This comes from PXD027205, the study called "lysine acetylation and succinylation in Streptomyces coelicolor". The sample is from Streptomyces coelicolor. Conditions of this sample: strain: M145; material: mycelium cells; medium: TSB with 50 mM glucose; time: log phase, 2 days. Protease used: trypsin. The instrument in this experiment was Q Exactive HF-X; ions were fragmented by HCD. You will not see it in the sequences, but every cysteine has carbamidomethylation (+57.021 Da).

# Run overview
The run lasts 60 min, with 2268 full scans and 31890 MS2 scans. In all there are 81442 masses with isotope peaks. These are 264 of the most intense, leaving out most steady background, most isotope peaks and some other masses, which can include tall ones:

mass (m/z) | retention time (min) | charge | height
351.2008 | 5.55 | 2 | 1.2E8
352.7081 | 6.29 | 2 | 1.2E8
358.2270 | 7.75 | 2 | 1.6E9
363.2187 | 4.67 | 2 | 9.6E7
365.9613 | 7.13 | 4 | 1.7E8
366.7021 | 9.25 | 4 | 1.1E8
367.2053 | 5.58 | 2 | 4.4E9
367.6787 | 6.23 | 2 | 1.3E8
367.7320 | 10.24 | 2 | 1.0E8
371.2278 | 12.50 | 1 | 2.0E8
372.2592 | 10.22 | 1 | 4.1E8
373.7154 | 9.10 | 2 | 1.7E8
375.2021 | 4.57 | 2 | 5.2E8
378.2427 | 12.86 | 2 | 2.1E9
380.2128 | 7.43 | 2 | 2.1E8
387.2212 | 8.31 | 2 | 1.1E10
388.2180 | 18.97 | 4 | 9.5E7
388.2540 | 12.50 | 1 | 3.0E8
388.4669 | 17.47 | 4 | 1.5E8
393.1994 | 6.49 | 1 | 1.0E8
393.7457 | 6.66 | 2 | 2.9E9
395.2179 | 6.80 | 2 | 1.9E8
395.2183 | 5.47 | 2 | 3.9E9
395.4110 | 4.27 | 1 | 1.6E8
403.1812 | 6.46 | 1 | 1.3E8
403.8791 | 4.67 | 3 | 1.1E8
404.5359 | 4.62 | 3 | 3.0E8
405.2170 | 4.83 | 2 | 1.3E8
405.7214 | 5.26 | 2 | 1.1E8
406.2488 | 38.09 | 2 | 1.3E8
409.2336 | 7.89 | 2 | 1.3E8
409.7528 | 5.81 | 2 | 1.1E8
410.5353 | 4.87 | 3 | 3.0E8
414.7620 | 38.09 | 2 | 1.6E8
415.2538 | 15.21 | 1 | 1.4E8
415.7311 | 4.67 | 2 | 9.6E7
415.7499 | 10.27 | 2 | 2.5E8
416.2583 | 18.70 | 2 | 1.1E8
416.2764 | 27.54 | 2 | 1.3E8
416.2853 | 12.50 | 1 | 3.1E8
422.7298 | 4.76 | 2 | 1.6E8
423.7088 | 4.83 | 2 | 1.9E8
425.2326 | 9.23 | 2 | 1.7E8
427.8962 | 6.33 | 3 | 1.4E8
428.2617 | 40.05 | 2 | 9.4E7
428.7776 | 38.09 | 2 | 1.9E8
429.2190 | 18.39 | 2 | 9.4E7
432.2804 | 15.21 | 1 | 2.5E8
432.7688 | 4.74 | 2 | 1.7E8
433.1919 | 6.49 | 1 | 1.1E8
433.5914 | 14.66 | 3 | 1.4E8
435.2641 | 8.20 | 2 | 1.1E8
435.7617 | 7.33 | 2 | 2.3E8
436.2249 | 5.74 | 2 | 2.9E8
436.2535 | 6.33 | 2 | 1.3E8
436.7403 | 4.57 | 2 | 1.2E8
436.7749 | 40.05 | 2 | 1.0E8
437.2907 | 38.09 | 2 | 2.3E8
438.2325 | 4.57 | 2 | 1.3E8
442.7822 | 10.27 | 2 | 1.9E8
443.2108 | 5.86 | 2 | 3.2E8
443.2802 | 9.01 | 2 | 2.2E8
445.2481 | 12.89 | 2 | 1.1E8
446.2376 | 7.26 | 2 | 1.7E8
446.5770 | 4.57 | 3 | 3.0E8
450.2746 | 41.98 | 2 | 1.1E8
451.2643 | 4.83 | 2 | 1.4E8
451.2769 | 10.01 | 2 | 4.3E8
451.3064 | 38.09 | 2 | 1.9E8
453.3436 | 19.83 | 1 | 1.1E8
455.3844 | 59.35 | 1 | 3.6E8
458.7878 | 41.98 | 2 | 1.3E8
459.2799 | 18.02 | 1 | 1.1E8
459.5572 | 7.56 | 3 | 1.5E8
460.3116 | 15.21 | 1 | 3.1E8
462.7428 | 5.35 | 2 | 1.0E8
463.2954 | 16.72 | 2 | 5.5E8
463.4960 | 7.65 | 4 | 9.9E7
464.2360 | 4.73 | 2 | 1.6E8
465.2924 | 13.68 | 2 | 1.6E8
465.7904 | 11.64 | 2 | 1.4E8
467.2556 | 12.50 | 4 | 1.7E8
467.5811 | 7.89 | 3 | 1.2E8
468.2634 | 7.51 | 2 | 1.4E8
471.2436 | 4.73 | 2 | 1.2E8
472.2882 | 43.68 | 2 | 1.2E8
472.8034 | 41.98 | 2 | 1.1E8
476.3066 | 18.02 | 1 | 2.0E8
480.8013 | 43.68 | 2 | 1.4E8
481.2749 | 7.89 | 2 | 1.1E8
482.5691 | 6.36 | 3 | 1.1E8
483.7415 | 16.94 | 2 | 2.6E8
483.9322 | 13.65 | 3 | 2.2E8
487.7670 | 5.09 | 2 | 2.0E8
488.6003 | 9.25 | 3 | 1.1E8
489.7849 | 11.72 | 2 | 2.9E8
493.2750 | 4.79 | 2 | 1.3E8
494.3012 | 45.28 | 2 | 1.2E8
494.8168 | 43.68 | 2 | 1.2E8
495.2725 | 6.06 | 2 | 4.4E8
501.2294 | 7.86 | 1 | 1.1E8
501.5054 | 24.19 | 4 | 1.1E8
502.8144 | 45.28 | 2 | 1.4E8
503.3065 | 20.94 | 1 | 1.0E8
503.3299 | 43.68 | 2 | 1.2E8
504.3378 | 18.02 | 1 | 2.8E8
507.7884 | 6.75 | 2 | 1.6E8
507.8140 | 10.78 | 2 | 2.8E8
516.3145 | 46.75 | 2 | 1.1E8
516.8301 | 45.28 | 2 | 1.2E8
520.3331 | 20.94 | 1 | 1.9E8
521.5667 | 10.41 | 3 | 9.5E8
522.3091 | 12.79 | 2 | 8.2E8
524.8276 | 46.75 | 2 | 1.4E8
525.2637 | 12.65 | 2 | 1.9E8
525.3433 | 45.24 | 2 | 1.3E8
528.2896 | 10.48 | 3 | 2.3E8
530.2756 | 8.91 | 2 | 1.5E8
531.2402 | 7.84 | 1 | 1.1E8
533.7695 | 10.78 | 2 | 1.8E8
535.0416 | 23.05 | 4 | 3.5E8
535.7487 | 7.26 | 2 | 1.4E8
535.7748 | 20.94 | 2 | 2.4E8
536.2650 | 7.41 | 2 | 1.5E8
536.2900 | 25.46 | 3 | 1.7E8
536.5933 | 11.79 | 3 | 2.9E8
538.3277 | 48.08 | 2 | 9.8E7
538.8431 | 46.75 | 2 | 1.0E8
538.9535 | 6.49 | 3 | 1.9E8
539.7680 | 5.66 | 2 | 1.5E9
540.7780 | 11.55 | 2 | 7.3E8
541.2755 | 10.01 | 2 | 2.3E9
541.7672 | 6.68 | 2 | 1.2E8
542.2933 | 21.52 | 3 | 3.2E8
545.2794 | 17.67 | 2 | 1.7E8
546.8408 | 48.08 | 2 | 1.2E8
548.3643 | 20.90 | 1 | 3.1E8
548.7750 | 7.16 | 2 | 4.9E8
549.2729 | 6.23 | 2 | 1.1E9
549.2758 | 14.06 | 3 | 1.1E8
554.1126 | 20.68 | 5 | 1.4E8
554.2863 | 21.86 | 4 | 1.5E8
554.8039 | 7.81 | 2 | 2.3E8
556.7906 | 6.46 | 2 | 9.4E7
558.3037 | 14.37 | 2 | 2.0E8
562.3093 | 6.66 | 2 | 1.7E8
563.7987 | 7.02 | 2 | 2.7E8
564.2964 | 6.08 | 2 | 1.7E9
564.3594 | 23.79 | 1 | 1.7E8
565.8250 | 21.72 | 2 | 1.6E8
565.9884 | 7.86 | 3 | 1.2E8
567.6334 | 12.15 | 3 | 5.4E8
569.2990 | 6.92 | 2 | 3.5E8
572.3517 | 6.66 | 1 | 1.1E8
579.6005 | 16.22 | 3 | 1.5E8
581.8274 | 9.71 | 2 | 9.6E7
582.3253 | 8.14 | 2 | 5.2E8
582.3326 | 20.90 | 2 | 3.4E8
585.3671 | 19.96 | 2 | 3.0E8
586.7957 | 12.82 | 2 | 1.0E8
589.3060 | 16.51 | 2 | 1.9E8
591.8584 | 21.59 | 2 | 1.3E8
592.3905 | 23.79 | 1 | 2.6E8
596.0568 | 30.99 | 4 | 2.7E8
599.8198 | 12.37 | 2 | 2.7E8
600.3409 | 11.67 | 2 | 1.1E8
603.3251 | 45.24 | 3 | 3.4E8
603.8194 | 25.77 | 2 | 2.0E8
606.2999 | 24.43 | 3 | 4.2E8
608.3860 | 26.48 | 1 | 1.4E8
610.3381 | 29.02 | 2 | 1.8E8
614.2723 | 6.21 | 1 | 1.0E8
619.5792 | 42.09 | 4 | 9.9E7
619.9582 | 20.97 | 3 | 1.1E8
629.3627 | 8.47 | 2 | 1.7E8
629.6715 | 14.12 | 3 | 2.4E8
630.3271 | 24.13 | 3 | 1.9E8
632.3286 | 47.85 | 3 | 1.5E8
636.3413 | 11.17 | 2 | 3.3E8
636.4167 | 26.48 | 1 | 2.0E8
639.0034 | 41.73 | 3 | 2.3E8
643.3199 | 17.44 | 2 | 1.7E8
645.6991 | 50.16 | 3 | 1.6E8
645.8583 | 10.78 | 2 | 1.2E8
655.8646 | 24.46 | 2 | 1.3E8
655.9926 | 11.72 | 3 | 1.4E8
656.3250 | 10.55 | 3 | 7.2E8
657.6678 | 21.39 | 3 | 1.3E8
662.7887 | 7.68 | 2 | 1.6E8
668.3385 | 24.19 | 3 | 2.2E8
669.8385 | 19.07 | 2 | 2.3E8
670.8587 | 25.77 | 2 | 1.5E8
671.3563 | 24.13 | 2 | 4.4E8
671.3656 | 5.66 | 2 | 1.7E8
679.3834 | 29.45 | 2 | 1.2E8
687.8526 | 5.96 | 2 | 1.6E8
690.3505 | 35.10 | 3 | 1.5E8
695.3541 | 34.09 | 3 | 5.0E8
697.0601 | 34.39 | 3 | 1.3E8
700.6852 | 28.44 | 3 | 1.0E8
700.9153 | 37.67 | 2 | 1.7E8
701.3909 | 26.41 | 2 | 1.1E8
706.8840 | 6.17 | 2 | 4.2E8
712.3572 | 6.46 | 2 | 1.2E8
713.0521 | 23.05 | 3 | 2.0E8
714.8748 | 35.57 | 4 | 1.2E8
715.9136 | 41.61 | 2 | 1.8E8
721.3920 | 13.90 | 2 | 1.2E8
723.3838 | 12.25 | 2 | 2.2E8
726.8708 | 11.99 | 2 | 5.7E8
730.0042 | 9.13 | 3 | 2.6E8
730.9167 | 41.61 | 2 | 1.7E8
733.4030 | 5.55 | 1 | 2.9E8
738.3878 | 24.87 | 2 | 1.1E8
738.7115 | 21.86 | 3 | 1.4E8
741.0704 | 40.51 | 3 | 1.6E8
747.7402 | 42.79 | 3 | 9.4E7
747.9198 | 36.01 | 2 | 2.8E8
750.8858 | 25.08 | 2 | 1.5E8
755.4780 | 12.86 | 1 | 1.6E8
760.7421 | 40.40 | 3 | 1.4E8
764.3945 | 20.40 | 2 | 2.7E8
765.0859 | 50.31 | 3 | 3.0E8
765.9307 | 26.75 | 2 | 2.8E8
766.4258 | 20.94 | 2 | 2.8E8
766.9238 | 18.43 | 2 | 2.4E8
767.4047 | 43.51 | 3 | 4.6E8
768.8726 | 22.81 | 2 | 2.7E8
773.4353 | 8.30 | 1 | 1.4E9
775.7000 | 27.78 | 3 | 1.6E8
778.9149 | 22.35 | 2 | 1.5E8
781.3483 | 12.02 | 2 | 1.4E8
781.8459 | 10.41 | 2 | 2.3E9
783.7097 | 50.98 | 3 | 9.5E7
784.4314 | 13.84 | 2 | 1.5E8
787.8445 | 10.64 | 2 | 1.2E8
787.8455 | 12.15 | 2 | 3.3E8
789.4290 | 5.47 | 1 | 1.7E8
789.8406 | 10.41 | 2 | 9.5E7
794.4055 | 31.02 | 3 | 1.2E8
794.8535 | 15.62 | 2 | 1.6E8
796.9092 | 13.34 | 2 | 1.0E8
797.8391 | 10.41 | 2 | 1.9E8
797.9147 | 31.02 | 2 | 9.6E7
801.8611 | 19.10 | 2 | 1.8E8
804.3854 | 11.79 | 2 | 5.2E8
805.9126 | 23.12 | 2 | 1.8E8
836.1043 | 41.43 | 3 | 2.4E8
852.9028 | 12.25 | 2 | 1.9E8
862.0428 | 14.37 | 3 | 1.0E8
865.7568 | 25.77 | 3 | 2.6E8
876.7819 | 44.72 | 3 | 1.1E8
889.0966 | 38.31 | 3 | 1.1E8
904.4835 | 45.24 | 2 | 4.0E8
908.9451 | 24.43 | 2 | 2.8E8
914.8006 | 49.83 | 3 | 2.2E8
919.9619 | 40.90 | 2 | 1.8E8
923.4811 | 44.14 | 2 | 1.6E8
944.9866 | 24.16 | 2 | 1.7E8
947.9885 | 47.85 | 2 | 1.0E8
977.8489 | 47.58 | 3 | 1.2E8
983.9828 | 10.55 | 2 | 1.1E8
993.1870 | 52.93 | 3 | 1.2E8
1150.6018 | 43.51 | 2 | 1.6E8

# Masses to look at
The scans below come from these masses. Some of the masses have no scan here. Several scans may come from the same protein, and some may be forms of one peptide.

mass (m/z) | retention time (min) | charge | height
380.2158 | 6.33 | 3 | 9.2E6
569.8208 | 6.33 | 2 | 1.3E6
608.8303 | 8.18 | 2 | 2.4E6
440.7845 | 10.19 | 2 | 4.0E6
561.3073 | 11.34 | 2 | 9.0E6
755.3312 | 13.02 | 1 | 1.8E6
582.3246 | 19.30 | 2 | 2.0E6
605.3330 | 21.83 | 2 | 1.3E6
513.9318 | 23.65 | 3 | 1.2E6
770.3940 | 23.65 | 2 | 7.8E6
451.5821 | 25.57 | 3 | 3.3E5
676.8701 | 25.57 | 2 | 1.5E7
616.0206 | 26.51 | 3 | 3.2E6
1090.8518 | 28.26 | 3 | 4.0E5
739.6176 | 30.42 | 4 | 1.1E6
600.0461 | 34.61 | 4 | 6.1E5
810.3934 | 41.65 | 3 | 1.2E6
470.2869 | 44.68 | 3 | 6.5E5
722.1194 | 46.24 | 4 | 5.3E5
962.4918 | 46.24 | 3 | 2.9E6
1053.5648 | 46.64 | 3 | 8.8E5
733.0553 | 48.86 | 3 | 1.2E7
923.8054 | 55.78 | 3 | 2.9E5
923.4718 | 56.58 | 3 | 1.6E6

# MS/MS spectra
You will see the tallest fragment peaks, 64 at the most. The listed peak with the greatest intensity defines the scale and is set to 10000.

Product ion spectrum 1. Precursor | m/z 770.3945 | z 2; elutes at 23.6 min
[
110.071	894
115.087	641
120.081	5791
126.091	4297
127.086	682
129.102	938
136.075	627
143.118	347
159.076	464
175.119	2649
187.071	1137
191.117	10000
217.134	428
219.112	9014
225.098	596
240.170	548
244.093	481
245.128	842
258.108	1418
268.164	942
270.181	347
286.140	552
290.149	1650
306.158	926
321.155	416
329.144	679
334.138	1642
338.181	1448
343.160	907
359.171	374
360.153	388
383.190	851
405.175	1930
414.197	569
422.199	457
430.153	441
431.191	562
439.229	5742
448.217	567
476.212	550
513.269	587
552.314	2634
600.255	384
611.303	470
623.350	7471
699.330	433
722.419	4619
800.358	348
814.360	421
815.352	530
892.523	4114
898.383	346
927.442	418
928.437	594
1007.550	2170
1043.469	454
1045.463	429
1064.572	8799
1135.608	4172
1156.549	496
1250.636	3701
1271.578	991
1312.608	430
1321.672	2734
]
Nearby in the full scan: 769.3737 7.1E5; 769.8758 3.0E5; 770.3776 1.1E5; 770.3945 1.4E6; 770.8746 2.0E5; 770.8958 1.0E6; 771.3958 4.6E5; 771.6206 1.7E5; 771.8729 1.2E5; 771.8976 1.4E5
Fragment ions: 175.119: y1, 338.181: y2, 439.229: y3, 552.314: y4, 623.350: y5, 722.419: y6, 892.523: y7, 1007.550: y8, 1064.572: y9, 1135.608: y10, 1250.636: y11, 1321.672: y12, 219.112: b2, 290.149: b3, 405.175: b4, 476.212: b5, 321.155: y2-NH3, 422.199: y3-NH3, 800.358: b8-H2O, 191.117: a2, 448.217: a5, 159.076: internal AD-CO, 187.071: internal AD, 244.093: internal DAG, 258.108: internal ADA, 270.181: internal K[Acetyl]V, 286.140: internal DK[Acetyl], 334.138: internal FAD, 343.160: internal GDK[Acetyl], 414.197: internal AGDK[Acetyl], 120.081: imm F, 126.091: imm K(ac)-NH3, 136.075: imm Y, 143.118: imm K(ac)
Peptide: AFADAGDK[Acetyl]VAITYR
Estimated probability: 0.99

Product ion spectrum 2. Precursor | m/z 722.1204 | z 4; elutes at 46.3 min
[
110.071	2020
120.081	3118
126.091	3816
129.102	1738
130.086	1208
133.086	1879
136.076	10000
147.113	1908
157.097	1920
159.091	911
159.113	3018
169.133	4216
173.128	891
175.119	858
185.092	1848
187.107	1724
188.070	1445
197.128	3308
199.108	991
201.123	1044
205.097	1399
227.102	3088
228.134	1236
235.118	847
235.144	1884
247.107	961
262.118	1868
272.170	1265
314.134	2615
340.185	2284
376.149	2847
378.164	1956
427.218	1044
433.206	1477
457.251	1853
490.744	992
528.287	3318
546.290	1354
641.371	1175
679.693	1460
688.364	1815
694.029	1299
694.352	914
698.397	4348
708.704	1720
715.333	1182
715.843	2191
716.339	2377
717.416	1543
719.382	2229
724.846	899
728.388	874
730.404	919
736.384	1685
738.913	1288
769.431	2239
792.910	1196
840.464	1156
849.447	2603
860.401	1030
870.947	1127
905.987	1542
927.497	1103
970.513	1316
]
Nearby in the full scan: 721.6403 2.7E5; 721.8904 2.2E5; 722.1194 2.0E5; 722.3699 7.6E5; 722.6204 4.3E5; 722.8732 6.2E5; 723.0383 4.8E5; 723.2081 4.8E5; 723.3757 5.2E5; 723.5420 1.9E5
Fragment ions: 175.119: y1, 272.170: y2, 457.251: y4, 528.287: y5, 641.371: y6, 698.397: y7, 769.431: y8, 840.464: y9, 378.164: b3, 860.401: b15^2, 719.382: b6-H2O, 235.144: a2, 228.134: internal LGG, 110.071: imm H, 120.081: imm F, 126.091: imm K(ac)-NH3, 136.076: imm Y
Peptide: VYDVFLGGK[Acetyl]DHYPADLAAAAAGLAANPR
Estimated probability: 0.90

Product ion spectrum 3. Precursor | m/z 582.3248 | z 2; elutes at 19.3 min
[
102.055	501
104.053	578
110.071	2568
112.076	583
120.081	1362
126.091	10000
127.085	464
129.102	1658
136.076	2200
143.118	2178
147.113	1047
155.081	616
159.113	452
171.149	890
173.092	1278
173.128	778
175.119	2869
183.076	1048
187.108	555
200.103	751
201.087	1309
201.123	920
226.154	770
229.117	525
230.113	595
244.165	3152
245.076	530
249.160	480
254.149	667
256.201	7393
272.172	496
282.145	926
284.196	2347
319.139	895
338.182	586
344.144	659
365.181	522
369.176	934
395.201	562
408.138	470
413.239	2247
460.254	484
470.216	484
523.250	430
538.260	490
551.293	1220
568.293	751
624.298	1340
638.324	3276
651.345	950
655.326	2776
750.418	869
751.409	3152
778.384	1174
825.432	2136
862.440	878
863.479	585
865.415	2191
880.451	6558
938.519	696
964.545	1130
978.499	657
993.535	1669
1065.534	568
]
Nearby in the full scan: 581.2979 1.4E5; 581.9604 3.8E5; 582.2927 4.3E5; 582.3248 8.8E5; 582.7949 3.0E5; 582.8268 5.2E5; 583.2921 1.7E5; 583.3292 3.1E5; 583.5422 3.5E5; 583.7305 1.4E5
Fragment ions: 175.119: y1, 338.182: y2, 395.201: y3, 551.293: y5, 638.324: y6, 751.409: y7, 880.451: y8, 993.535: y9, 284.196: b2, 413.239: b3, 862.440: y8-H2O, 143.118: a1, 256.201: a2, 102.055: imm E, 126.091: imm K(ac)-NH3, 136.076: imm Y
Peptide: K[Acetyl]LEISGVGYR
Estimated probability: 0.99

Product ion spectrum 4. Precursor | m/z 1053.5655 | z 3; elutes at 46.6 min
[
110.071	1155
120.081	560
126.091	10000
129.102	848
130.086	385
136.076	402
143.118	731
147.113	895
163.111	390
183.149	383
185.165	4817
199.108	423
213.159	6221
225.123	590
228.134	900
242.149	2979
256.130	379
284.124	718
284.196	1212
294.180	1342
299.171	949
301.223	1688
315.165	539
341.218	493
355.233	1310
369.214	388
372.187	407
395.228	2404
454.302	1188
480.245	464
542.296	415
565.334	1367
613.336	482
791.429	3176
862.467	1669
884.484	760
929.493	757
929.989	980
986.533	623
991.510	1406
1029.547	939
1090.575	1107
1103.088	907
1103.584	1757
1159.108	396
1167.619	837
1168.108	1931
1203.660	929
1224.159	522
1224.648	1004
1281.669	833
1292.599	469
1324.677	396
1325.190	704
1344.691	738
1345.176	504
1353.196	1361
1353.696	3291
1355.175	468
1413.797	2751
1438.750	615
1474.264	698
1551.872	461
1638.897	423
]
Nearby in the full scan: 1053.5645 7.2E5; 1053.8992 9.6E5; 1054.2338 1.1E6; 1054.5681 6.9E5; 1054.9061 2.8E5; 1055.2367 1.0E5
Fragment ions: 147.113: y1, 294.180: y2, 395.228: y3, 565.334: y5, 791.429: y7, 862.467: y8, 991.510: y9, 1090.575: y10, 1203.660: y11, 1413.797: y13, 929.493: y17^2, 1029.547: y19^2, 1103.088: y20^2, 1324.677: y24^2, 1353.196: y25^2, 213.159: b2, 284.196: b3, 454.302: b4, 129.102: y1-H2O, 130.086: y1-NH3, 1344.691: y25-NH3^2, 542.296: b10-H2O^2, 1224.648: b23-NH3^2, 185.165: a2, 228.134: internal K[Acetyl]G, 242.149: internal AK[Acetyl], 284.124: internal PEG, 299.171: internal AK[Acetyl]G, 315.165: internal K[Acetyl]GS, 355.233: internal LAK[Acetyl], 372.187: internal GSNL, 110.071: imm H, 120.081: imm F, 126.091: imm K(ac)-NH3, 136.076: imm Y, 143.118: imm K(ac), 929.989: y17^2 isotope, 1103.584: y20^2 isotope, 1325.190: y24^2 isotope, 1353.696: y25^2 isotope
Peptide: VLAK[Acetyl]GSNLEFSLGYSHPILVEAPEGITFK
Estimated probability: 0.99

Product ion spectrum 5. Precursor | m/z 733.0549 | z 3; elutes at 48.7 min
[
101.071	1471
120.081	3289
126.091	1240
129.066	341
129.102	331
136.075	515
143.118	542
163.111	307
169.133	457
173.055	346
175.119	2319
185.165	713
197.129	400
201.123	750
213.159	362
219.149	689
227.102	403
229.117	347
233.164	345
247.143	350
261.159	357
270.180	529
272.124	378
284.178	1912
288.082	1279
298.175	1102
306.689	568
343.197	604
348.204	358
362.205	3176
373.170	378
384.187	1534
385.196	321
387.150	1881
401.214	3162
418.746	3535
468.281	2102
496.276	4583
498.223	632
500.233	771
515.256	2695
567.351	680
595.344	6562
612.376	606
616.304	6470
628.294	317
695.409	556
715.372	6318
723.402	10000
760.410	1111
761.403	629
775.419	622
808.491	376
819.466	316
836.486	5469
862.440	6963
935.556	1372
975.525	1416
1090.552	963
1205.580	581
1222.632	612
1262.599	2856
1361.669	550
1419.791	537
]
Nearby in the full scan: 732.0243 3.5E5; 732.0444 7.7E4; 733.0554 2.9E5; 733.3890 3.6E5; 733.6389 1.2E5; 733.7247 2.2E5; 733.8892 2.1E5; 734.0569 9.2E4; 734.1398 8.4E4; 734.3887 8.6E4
Fragment ions: no assignments
Peptide: no reliable match

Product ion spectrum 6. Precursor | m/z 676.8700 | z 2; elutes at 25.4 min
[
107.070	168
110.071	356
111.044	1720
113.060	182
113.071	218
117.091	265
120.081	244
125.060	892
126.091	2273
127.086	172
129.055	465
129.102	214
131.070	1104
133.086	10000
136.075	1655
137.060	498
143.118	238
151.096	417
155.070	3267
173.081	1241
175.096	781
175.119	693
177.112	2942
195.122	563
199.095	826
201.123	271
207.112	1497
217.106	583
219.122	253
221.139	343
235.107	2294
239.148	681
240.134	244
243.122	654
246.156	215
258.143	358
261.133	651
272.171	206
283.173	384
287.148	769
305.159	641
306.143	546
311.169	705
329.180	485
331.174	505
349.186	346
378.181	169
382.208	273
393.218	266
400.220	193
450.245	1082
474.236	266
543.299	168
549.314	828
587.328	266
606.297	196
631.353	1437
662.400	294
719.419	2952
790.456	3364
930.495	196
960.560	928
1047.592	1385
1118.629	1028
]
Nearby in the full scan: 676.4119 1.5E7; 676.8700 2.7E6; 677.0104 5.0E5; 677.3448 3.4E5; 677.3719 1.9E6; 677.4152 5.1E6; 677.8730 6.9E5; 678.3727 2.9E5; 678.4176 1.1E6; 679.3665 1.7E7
Fragment ions: 175.119: y1, 246.156: y2, 450.245: y4, 549.314: y5, 662.400: y6, 719.419: y7, 790.456: y8, 960.560: y9, 1047.592: y10, 1118.629: y11, 235.107: b2, 306.143: b3, 207.112: a2, 311.169: internal ASK[Acetyl]-H2O, 329.180: internal ASK[Acetyl], 400.220: internal AASK[Acetyl], 120.081: imm F, 126.091: imm K(ac)-NH3, 136.075: imm Y, 143.118: imm K(ac)
Peptide: YAASK[Acetyl]AGLVGFAR
Estimated probability: 0.99

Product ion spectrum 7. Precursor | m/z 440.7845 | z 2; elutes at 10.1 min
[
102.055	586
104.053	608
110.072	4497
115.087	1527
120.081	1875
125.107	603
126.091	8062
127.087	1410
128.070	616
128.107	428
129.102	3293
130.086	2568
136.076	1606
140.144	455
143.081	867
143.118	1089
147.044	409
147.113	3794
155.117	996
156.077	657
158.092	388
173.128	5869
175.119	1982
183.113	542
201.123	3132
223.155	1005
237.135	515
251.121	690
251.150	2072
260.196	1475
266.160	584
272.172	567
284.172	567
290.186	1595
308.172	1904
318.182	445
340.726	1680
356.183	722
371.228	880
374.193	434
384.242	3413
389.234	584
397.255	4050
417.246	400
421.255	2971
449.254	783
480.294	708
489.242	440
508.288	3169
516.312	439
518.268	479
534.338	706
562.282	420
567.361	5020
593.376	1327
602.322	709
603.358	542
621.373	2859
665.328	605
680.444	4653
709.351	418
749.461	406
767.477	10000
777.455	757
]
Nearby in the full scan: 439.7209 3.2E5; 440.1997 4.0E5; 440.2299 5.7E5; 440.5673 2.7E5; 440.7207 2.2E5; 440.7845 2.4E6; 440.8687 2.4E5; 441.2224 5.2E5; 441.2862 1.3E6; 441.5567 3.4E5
Fragment ions: 147.113: y1, 260.196: y2, 397.255: y3, 567.361: y4, 680.444: y5, 340.726: y5^2, 767.477: y6, 384.242: y6^2, 201.123: b2, 621.373: b5, 129.102: y1-H2O, 130.086: y1-NH3, 749.461: y6-H2O, 183.113: b2-H2O, 603.358: b5-H2O, 173.128: a2, 593.376: a5, 223.155: internal HI-CO, 251.150: internal HI, 308.172: internal K[Acetyl]H, 371.228: internal SLK[Acetyl], 421.255: internal LK[Acetyl]H, 508.288: internal SLK[Acetyl]H, 534.338: internal LK[Acetyl]HI, 110.072: imm H, 126.091: imm K(ac)-NH3, 143.118: imm K(ac)
Peptide: LSLK[Acetyl]HIK
Estimated probability: 0.98

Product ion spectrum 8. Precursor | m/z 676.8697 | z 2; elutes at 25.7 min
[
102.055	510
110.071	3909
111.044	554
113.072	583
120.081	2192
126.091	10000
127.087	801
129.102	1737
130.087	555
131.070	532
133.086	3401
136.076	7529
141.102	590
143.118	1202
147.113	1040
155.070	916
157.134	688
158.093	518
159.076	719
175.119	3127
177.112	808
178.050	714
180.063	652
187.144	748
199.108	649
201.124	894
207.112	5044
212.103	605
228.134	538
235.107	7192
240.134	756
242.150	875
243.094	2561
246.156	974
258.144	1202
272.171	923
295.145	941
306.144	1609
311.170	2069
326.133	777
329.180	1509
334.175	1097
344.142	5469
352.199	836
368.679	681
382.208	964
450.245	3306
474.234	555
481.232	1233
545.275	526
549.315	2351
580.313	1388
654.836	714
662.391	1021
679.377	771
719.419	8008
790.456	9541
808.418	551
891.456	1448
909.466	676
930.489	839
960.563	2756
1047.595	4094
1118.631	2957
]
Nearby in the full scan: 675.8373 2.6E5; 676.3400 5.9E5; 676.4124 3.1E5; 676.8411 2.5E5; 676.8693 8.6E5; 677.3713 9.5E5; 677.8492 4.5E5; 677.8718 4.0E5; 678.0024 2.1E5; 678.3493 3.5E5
Same precursor as scan 6 and at about the same time. The peaks in common include scan 6's y4, y5, y6, y7, y8, y9, y10 and y11.
Fragment ions: 175.119: y1, 246.156: y2, 450.245: y4, 549.315: y5, 662.391: y6, 719.419: y7, 790.456: y8, 960.563: y9, 1047.595: y10, 1118.631: y11, 235.107: b2, 306.144: b3, 158.093: y1-NH3, 545.275: b5-H2O, 207.112: a2, 159.076: internal AS, 240.134: internal SK[Acetyl]-H2O, 242.150: internal K[Acetyl]A, 258.144: internal SK[Acetyl], 311.170: internal ASK[Acetyl]-H2O, 329.180: internal ASK[Acetyl], 120.081: imm F, 126.091: imm K(ac)-NH3, 136.076: imm Y, 143.118: imm K(ac)
Peptide: YAASK[Acetyl]AGLVGFAR
Estimated probability: 0.99

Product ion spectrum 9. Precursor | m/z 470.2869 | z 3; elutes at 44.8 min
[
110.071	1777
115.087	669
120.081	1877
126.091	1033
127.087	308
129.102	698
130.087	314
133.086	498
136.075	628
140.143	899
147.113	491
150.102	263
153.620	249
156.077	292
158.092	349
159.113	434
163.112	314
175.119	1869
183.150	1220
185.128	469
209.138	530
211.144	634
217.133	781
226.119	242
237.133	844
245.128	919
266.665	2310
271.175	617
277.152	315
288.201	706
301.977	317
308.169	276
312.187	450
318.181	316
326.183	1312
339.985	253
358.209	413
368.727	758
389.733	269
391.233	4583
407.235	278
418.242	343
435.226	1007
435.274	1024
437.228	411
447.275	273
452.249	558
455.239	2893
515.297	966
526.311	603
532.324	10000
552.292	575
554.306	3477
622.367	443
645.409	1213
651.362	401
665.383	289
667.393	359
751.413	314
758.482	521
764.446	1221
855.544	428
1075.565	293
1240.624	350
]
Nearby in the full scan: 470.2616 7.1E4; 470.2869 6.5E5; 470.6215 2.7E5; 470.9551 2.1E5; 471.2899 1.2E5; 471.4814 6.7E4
Fragment ions: 175.119: y1, 288.201: y2, 435.274: y3, 532.324: y4, 266.665: y4^2, 645.409: y5, 758.482: y6, 855.544: y7, 318.181: b2, 455.239: b3, 554.306: b4, 651.362: b5, 326.183: b5^2, 764.446: b6, 158.092: y1-NH3, 271.175: y2-NH3, 418.242: y3-NH3, 515.297: y4-NH3, 437.228: b3-H2O, 526.311: a4, 183.150: internal PL-CO, 209.138: internal HV-CO, 211.144: internal PL, 217.133: internal PF-CO, 237.133: internal HV, 245.128: internal PF, 308.169: internal K[Acetyl]H, 358.209: internal LPF, 110.071: imm H, 120.081: imm F, 126.091: imm K(ac)-NH3
Peptide: FK[Acetyl]HVPLLPFLR
Estimated probability: 0.98

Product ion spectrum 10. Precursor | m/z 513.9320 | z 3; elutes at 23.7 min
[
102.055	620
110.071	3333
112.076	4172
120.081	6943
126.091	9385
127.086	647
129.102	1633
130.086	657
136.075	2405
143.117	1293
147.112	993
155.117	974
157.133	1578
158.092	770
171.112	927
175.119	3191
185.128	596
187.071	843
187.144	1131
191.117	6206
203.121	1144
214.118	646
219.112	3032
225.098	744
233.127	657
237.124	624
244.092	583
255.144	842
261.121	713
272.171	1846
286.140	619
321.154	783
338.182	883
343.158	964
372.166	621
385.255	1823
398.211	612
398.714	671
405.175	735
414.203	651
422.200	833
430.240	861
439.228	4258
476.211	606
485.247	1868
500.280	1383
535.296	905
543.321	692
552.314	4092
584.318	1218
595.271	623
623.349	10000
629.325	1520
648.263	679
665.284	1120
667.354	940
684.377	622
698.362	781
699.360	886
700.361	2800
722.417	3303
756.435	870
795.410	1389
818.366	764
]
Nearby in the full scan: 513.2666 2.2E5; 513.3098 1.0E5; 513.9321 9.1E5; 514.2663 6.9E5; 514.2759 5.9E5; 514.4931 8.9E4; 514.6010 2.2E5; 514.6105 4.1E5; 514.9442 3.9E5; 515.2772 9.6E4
The same neutral mass as scan 1, in a different charge state and at about the same time. Recurring here: that scan's b4, b5, y1, y2, y3, y4, y5 and y6.
Fragment ions: 175.119: y1, 338.182: y2, 439.228: y3, 552.314: y4, 623.349: y5, 722.417: y6, 219.112: b2, 405.175: b4, 476.211: b5, 648.263: b7, 818.366: b8, 158.092: y1-NH3, 321.154: y2-NH3, 422.200: y3-NH3, 191.117: a2, 157.133: internal AI-CO, 171.112: internal VA, 185.128: internal AI, 187.071: internal AD, 244.092: internal DAG, 286.140: internal DK[Acetyl], 343.158: internal GDK[Acetyl], 120.081: imm F, 126.091: imm K(ac)-NH3, 136.075: imm Y, 143.117: imm K(ac)
Peptide: AFADAGDK[Acetyl]VAITYR
Estimated probability: 0.99

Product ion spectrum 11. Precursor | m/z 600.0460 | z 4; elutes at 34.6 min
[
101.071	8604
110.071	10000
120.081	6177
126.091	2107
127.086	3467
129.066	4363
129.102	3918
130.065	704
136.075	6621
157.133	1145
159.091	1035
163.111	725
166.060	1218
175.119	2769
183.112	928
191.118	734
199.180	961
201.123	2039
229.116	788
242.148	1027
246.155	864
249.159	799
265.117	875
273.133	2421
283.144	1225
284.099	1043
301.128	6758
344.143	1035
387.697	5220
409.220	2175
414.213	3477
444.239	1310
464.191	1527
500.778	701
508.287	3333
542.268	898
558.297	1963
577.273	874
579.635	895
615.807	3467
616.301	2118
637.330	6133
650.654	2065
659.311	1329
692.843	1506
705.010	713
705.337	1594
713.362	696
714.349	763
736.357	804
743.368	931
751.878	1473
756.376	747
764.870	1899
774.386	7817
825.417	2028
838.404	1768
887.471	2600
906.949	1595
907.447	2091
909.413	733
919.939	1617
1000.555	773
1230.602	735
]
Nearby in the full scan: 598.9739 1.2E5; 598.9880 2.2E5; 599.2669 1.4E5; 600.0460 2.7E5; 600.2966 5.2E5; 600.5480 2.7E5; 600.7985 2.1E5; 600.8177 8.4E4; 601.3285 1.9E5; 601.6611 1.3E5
Fragment ions: no assignments
Peptide: unidentified

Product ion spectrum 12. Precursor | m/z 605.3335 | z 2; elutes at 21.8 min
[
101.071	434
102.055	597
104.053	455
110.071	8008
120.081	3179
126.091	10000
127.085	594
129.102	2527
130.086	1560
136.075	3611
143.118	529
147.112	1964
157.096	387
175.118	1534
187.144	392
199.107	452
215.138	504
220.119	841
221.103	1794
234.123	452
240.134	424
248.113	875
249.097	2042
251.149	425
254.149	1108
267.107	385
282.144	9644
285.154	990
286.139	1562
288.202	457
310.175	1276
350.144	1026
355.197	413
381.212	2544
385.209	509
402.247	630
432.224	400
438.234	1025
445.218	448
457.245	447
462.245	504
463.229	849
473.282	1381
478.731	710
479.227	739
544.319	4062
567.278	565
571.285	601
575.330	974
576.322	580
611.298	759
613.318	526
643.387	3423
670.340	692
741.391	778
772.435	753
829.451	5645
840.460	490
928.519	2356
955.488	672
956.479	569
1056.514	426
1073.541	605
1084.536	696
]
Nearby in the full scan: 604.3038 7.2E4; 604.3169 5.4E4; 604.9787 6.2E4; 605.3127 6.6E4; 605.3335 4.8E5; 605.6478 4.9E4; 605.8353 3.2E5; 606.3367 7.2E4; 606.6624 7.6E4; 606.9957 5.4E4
Fragment ions: 175.118: y1, 288.202: y2, 402.247: y3, 473.282: y4, 544.319: y5, 643.387: y6, 772.435: y7, 829.451: y8, 928.519: y9, 282.144: b2, 381.212: b3, 438.234: b4, 567.278: b5, 254.149: a2, 286.139: internal VGE, 385.209: internal VGEV, 101.071: imm Q, 102.055: imm E, 126.091: imm K(ac)-NH3, 143.118: imm K(ac)
Peptide: [Gln->pyro-Glu]-QK[Acetyl]VGEVAANIR
Estimated probability: 0.99

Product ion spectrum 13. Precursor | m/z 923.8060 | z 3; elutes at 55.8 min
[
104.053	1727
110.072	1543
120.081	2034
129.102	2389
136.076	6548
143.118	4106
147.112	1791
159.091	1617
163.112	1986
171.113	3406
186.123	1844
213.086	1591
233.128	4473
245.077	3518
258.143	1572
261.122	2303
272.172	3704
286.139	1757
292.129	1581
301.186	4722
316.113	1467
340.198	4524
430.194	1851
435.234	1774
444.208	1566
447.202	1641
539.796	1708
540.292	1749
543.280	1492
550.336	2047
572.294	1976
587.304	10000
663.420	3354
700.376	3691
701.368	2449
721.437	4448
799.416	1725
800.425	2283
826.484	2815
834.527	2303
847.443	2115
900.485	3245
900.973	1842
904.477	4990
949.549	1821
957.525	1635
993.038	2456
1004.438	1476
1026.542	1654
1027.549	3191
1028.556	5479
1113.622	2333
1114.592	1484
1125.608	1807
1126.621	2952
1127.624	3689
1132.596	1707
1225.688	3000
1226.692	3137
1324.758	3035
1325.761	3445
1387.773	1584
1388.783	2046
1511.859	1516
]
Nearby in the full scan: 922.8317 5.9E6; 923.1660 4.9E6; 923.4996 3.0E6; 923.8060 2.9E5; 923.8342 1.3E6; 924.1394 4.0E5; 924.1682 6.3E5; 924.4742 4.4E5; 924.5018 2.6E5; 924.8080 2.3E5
Fragment ions: 147.112: y1, 587.304: y5, 700.376: y6, 847.443: y7, 904.477: y8, 1132.596: y10, 721.437: b6, 834.527: b7, 949.549: b8, 539.796: b9^2, 129.102: y1-H2O, 258.143: y2-H2O, 1114.592: y10-H2O, 286.139: internal DLG, 316.113: internal DEA, 104.053: imm M, 110.072: imm H, 120.081: imm F
Peptide: HIK[Carbamyl]SLVLDEADEMLDLGFLPDVEK
Estimated probability: 0.40

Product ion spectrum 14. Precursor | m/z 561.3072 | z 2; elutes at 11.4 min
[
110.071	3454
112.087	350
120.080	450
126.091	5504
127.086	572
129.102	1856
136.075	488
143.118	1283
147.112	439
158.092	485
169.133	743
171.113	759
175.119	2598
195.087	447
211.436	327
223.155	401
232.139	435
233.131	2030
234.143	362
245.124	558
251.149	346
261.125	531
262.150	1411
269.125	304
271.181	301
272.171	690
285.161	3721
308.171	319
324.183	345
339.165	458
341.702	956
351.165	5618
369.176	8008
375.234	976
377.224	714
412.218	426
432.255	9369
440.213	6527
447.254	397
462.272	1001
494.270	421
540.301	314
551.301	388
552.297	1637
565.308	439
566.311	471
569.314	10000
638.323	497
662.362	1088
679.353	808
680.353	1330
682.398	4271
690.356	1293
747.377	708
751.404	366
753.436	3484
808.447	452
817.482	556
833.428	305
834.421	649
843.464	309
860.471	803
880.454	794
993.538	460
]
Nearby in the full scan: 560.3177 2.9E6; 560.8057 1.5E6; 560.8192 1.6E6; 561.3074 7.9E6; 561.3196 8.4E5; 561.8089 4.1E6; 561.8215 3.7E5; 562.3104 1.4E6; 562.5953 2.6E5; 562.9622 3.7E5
Fragment ions: 175.119: y1, 262.150: y2, 375.234: y3, 432.255: y4, 569.314: y5, 285.161: y5^2, 682.398: y6, 341.702: y6^2, 753.436: y7, 377.224: y7^2, 462.272: y8^2, 369.176: b3, 440.213: b4, 690.356: b6, 747.377: b7, 158.092: y1-NH3, 245.124: y2-NH3, 551.301: y5-H2O, 993.538: y9-NH3, 351.165: b3-H2O, 412.218: a4, 662.362: a6, 552.297: precursor-H2O^2, 171.113: internal GL, 195.087: internal HG, 223.155: internal LH-CO, 251.149: internal LH, 308.171: internal LHG, 110.071: imm H, 112.087: imm R-NH3, 126.091: imm K(ac)-NH3, 143.118: imm K(ac)
Peptide: [Gln->pyro-Glu]-QSK[Acetyl]ALHGLSR
Estimated probability: 0.99

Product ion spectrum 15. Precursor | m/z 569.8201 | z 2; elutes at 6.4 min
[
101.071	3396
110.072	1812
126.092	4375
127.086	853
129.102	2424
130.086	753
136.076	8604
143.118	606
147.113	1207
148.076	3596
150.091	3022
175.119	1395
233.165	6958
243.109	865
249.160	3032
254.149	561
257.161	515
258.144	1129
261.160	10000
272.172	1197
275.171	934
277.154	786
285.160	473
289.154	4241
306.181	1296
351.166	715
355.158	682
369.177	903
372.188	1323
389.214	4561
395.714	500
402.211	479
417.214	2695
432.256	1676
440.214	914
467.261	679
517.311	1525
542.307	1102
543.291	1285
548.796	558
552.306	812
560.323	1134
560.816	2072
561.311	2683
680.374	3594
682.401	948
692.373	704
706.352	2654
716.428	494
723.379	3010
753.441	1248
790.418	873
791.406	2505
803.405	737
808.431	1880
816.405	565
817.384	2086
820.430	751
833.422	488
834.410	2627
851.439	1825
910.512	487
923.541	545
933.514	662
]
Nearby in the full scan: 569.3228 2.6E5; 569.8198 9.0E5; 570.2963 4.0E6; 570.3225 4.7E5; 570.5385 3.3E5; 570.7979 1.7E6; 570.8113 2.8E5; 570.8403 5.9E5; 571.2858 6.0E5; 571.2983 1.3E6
Relative to scan 14, this peptide measures about 17.03 Da heavier. Recurring here: that scan's y1, y4, y5^2, y6 and y7.
Fragment ions: 175.119: y1, 432.256: y4, 285.160: y5^2, 682.401: y6, 753.441: y7, 923.541: y8, 369.177: b3-NH3, 440.214: b4-NH3, 552.306: b5-H2O, 277.154: b5-NH3^2, 101.071: a1, 560.816: precursor-H2O^2, 561.311: precursor-NH3^2, 110.072: imm H, 126.092: imm K(ac)-NH3, 143.118: imm K(ac)
Peptide: QSK[Acetyl]ALHGLSR
Estimated probability: 0.99

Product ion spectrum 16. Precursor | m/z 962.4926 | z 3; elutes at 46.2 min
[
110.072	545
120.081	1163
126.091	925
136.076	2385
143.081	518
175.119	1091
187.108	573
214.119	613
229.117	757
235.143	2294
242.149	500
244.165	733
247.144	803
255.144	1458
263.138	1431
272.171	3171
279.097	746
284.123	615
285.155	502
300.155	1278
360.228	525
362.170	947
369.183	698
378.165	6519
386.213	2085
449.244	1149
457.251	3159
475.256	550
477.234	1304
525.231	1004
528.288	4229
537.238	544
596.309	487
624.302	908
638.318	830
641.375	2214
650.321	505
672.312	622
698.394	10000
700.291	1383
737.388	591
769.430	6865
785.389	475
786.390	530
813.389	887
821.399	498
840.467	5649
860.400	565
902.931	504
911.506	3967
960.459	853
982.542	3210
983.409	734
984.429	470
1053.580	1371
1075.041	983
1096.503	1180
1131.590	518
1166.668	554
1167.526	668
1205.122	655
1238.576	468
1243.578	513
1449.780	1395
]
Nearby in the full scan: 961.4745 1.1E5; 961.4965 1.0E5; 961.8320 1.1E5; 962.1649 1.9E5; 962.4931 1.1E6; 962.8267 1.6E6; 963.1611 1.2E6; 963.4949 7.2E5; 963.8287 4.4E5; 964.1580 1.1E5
The same neutral mass as scan 2, in a different charge state and at about the same time. Shared peaks include that scan's y1, y2, y4, y5, y6, y7, y8 and y9.
Fragment ions: 175.119: y1, 272.171: y2, 386.213: y3, 457.251: y4, 528.288: y5, 641.375: y6, 698.394: y7, 769.430: y8, 840.467: y9, 911.506: y10, 982.542: y11, 1053.580: y12, 1166.668: y13, 1449.780: y16, 1075.041: y22^2, 1131.590: y23^2, 1205.122: y24^2, 263.138: b2, 378.165: b3, 477.234: b4, 624.302: b5, 737.388: b6, 860.400: b15^2, 255.144: y2-NH3, 369.183: y3-NH3, 235.143: a2, 596.309: a5, 143.081: internal AA, 214.119: internal AAA, 229.117: internal DL, 242.149: internal AGL, 247.144: internal VF, 279.097: internal YD, 284.123: internal PAD, 285.155: internal GGK[Acetyl], 300.155: internal ADL, 360.228: internal VFL, 362.170: internal DVF, 475.256: internal DVFL, 525.231: internal YDVF, 110.072: imm H, 120.081: imm F, 126.091: imm K(ac)-NH3, 136.076: imm Y
Peptide: VYDVFLGGK[Acetyl]DHYPADLAAAAAGLAANPR
Estimated probability: 0.99

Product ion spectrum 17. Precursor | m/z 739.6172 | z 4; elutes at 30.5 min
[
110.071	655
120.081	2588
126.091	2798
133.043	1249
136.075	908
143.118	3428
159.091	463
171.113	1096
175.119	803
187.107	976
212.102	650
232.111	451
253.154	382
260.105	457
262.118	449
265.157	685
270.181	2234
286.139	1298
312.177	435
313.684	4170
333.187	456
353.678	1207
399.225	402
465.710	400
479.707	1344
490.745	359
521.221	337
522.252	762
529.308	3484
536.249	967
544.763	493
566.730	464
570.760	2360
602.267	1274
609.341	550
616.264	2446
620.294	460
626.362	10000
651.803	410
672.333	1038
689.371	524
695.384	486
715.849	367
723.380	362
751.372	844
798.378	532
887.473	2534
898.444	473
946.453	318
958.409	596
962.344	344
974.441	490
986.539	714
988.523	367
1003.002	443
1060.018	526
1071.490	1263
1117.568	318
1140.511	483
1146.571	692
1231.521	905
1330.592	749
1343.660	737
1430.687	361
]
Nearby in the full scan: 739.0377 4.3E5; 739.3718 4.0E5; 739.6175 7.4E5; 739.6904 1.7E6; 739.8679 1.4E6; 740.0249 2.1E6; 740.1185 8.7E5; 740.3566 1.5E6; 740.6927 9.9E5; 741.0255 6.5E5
Fragment ions: 175.119: y1, 312.177: y2, 689.371: y5, 988.523: y7, 1117.568: y8, 1343.660: y10, 672.333: y10^2, 1430.687: y11, 715.849: y11^2, 171.113: b2, 286.139: b3, 143.118: a2, 110.071: imm H, 126.091: imm K(ac)-NH3, 136.075: imm Y
Peptide: GIDVEGVTHVINYQSPEEEK[Acetyl]TYLHR
Estimated probability: 0.90

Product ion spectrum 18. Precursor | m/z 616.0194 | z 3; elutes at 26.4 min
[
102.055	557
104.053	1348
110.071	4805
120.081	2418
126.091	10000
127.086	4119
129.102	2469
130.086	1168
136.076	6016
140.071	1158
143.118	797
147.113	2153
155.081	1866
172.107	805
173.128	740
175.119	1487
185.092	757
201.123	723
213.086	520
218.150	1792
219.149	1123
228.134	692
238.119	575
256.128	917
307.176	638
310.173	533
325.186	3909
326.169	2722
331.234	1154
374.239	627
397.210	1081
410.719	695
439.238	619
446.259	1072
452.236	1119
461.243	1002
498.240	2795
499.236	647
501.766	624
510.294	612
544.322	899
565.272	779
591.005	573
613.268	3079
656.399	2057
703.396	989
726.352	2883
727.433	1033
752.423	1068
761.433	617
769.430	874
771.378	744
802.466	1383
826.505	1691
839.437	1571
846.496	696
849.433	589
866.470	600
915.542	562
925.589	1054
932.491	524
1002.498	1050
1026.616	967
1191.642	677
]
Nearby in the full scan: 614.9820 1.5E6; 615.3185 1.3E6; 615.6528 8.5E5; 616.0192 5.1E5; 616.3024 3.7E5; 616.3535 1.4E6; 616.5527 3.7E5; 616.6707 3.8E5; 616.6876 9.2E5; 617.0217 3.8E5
Fragment ions: 147.113: y1, 218.150: y2, 331.234: y3, 446.259: y4, 656.399: y6, 727.433: y7, 826.505: y8, 1026.616: y10, 761.433: y15^2, 155.081: b2, 325.186: b3, 410.719: b8^2, 461.243: b9^2, 129.102: y1-H2O, 130.086: y1-NH3, 201.123: y2-NH3, 752.423: y15-H2O^2, 307.176: b3-H2O, 452.236: b9-H2O^2, 501.766: b10-H2O^2, 127.086: a2, 326.169: internal PID, 397.210: internal APID, 510.294: internal PIDIA, 110.071: imm H, 126.091: imm K(ac)-NH3, 143.118: imm K(ac)
Peptide: GPK[Acetyl]GSLTHTVVAPIDIAK
Estimated probability: 0.99

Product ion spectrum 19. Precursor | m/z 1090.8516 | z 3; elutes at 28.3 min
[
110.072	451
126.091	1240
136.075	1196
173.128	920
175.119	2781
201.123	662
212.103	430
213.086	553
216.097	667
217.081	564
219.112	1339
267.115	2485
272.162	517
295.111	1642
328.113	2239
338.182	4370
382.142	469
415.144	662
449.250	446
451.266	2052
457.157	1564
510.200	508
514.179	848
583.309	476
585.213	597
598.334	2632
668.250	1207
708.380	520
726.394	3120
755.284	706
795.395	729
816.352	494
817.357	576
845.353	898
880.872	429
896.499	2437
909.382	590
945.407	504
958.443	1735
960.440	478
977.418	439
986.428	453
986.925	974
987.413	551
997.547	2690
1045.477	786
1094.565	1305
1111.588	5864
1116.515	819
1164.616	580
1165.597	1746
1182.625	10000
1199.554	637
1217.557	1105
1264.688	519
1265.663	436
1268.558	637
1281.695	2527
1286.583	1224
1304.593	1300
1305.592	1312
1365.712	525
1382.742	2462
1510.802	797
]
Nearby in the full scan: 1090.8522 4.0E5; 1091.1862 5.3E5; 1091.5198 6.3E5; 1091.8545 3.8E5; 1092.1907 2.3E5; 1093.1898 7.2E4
Fragment ions: 175.119: y1, 338.182: y2, 451.266: y3, 598.334: y4, 726.394: y5, 896.499: y6, 997.547: y7, 1111.588: y8, 1182.625: y9, 1281.695: y10, 1382.742: y11, 1510.802: y13, 295.111: b2, 382.142: b3, 510.200: b4, 845.353: b7, 958.443: b8, 1045.477: b9, 1116.515: b10, 1217.557: b11, 1304.593: b12, 816.352: b15^2, 880.872: b16^2, 909.382: b17^2, 1094.565: y8-NH3, 1164.616: y9-H2O, 1165.597: y9-NH3, 583.309: y9-NH3^2, 1365.712: y11-NH3, 1199.554: b11-H2O, 1286.583: b12-H2O, 986.428: b19-H2O^2, 267.115: a2, 173.128: internal IS-CO, 201.123: internal IS, 213.086: internal PD, 216.097: internal SQ, 272.162: internal TK[Acetyl], 328.113: internal PDD, 415.144: internal SPDD, 449.250: internal PTHI, 457.157: internal PDDE, 514.179: internal PDDEG, 585.213: internal PDDEGA, 110.072: imm H, 126.091: imm K(ac)-NH3, 136.075: imm Y, 986.925: b19-H2O^2 isotope, 1305.592: b12 isotope
Peptide: YMSQPTHISATSPDDEGATVANTK[Acetyl]QFIYR
Estimated probability: 0.99

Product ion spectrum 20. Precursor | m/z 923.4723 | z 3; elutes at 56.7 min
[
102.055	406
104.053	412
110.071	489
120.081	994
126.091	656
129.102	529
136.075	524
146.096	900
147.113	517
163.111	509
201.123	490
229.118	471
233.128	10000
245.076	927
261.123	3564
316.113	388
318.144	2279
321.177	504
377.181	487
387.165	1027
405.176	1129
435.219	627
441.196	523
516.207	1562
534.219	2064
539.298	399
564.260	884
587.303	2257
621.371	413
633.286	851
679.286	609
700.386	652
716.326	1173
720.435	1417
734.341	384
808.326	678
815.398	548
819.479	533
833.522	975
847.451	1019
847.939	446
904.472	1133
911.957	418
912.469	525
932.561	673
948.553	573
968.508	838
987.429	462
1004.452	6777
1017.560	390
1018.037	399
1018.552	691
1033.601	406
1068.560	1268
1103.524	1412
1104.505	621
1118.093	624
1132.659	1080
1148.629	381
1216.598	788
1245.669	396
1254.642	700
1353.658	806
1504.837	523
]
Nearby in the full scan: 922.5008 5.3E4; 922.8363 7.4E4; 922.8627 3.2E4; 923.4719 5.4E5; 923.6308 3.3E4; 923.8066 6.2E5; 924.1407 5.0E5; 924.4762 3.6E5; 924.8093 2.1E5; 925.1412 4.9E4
Fragment ions: 147.113: y1, 587.303: y5, 700.386: y6, 847.451: y7, 904.472: y8, 1017.560: y9, 1245.669: y11, 621.371: b5, 720.435: b6, 833.522: b7, 948.553: b8, 539.298: b9^2, 1148.629: b10, 129.102: y1-H2O, 102.055: imm E, 104.053: imm M, 110.071: imm H, 120.081: imm F, 126.091: imm K(ac)-NH3
Peptide: HIK[Acetyl]SLVLDEADEMLDLGFLPDVEK
Estimated probability: 0.98

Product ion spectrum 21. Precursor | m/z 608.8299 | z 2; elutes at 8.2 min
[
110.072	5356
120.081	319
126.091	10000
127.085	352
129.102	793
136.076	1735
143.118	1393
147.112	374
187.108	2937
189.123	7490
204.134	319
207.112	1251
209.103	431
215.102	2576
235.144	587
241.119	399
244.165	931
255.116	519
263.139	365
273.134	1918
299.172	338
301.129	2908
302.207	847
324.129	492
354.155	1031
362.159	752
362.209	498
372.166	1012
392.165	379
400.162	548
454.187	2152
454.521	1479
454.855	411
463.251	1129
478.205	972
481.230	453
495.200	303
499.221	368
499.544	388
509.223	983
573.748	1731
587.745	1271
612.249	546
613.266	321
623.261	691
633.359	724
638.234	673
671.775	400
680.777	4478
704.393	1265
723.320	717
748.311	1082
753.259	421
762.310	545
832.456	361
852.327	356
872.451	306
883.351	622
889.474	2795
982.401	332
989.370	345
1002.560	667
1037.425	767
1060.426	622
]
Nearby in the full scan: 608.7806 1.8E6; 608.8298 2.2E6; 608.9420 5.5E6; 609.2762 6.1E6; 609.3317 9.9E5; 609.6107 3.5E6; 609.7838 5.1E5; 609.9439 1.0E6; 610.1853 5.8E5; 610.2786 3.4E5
Fragment ions: 147.112: y1, 204.134: y2, 362.209: y4, 463.251: y5, 633.359: y6, 704.393: y7, 832.456: y8, 889.474: y9, 1002.560: y10, 215.102: b2, 129.102: y1-H2O, 872.451: y9-NH3, 187.108: a2, 126.091: imm K(ac)-NH3, 143.118: imm K(ac)
Peptide: DVIGQAK[Acetyl]TGTGK
Estimated probability: 0.99

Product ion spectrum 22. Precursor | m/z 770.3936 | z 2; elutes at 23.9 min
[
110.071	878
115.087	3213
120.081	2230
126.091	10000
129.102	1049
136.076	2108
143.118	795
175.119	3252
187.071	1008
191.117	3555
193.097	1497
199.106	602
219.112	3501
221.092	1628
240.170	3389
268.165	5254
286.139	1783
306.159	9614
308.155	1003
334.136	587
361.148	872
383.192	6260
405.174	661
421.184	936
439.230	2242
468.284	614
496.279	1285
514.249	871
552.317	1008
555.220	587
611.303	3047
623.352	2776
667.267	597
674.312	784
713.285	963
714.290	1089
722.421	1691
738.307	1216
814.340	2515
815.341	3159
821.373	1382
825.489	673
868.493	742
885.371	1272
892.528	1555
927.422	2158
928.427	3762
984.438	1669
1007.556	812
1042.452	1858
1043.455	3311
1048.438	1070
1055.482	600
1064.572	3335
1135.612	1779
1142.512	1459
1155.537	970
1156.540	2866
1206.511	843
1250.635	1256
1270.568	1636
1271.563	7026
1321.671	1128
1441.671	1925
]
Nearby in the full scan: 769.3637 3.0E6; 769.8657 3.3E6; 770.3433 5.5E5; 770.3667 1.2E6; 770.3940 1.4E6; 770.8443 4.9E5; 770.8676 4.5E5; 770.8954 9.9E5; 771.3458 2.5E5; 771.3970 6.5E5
Same neutral mass as scan 10, in a different charge state and at about the same time. The peaks in common include that scan's b2, b4, y1, y3, y4, y5 and y6.
Fragment ions: 175.119: y1, 439.230: y3, 552.317: y4, 623.352: y5, 722.421: y6, 892.528: y7, 1007.556: y8, 1064.572: y9, 1135.612: y10, 1250.635: y11, 1321.671: y12, 219.112: b2, 405.174: b4, 191.117: a2, 120.081: imm F, 126.091: imm K(ac)-NH3, 136.076: imm Y, 143.118: imm K(ac)
Peptide: AFADAGDK[Acetyl]VAITYR
Estimated probability: 0.99

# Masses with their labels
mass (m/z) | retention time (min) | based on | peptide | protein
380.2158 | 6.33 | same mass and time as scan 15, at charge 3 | QSK[Acetyl]ALHGLSR | rplF
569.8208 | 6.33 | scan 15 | QSK[Acetyl]ALHGLSR | rplF
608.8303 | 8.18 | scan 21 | DVIGQAK[Acetyl]TGTGK | RNA helicase (Q9FBJ2)
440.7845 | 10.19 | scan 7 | LSLK[Acetyl]HIK | RNA helicase (Q9FBJ2)
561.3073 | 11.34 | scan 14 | [Gln->pyro-Glu]-QSK[Acetyl]ALHGLSR | rplF
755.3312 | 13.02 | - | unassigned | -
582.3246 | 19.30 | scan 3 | K[Acetyl]LEISGVGYR | rplF
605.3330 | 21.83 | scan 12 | [Gln->pyro-Glu]-QK[Acetyl]VGEVAANIR | rplF
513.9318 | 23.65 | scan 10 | AFADAGDK[Acetyl]VAITYR | fabG
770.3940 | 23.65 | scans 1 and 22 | AFADAGDK[Acetyl]VAITYR | fabG
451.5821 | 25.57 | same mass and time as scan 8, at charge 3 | YAASK[Acetyl]AGLVGFAR | fabG
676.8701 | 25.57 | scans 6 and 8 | YAASK[Acetyl]AGLVGFAR | fabG
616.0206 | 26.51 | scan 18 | GPK[Acetyl]GSLTHTVVAPIDIAK | rplF
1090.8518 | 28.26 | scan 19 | YMSQPTHISATSPDDEGATVANTK[Acetyl]QFIYR | RNA helicase (Q9FBJ2)
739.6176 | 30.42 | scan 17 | GIDVEGVTHVINYQSPEEEK[Acetyl]TYLHR | RNA helicase (Q9FBJ2)
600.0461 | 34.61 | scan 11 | unassigned | -
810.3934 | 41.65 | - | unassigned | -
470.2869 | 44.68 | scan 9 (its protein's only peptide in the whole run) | FK[Acetyl]HVPLLPFLR | Integral membrane protein (Q9KXI5) (rests on one peptide)
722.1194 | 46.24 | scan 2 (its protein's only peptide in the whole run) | VYDVFLGGK[Acetyl]DHYPADLAAAAAGLAANPR | SAM-dependent methyltransferase (Q9WX26) (rests on one peptide)
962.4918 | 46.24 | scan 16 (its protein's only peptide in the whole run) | VYDVFLGGK[Acetyl]DHYPADLAAAAAGLAANPR | SAM-dependent methyltransferase (Q9WX26) (rests on one peptide)
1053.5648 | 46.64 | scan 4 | VLAK[Acetyl]GSNLEFSLGYSHPILVEAPEGITFK | rplF
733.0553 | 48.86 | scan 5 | unassigned | -
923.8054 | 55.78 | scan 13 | HIK[Carbamyl]SLVLDEADEMLDLGFLPDVEK (only a guess) | RNA helicase (Q9FBJ2), if the peptide is right
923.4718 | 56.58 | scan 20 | HIK[Acetyl]SLVLDEADEMLDLGFLPDVEK | RNA helicase (Q9FBJ2)

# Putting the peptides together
- Scans 1, 6, 8, 10 and 22: 2 peptides of 3-oxoacyl-[acyl-carrier-protein] reductase (fabG, Q9S274). These scans cover residues 21-34 and 140-152 of its 234 residues.
- Scans 3, 4, 12, 14, 15 and 18: 5 peptides of Large ribosomal subunit protein uL6 (rplF, P46786). These scans cover residues 28-45, 61-70, 87-125 and 140-150 of its 179 residues.
- Scans 7, 17, 19, 20 and 21: 5 peptides of RNA helicase (SCO5166, Q9FBJ2). These scans cover residues 11-22, 123-150, 179-207 and 289-313 of its 879 residues. Scan 13 may belong here too.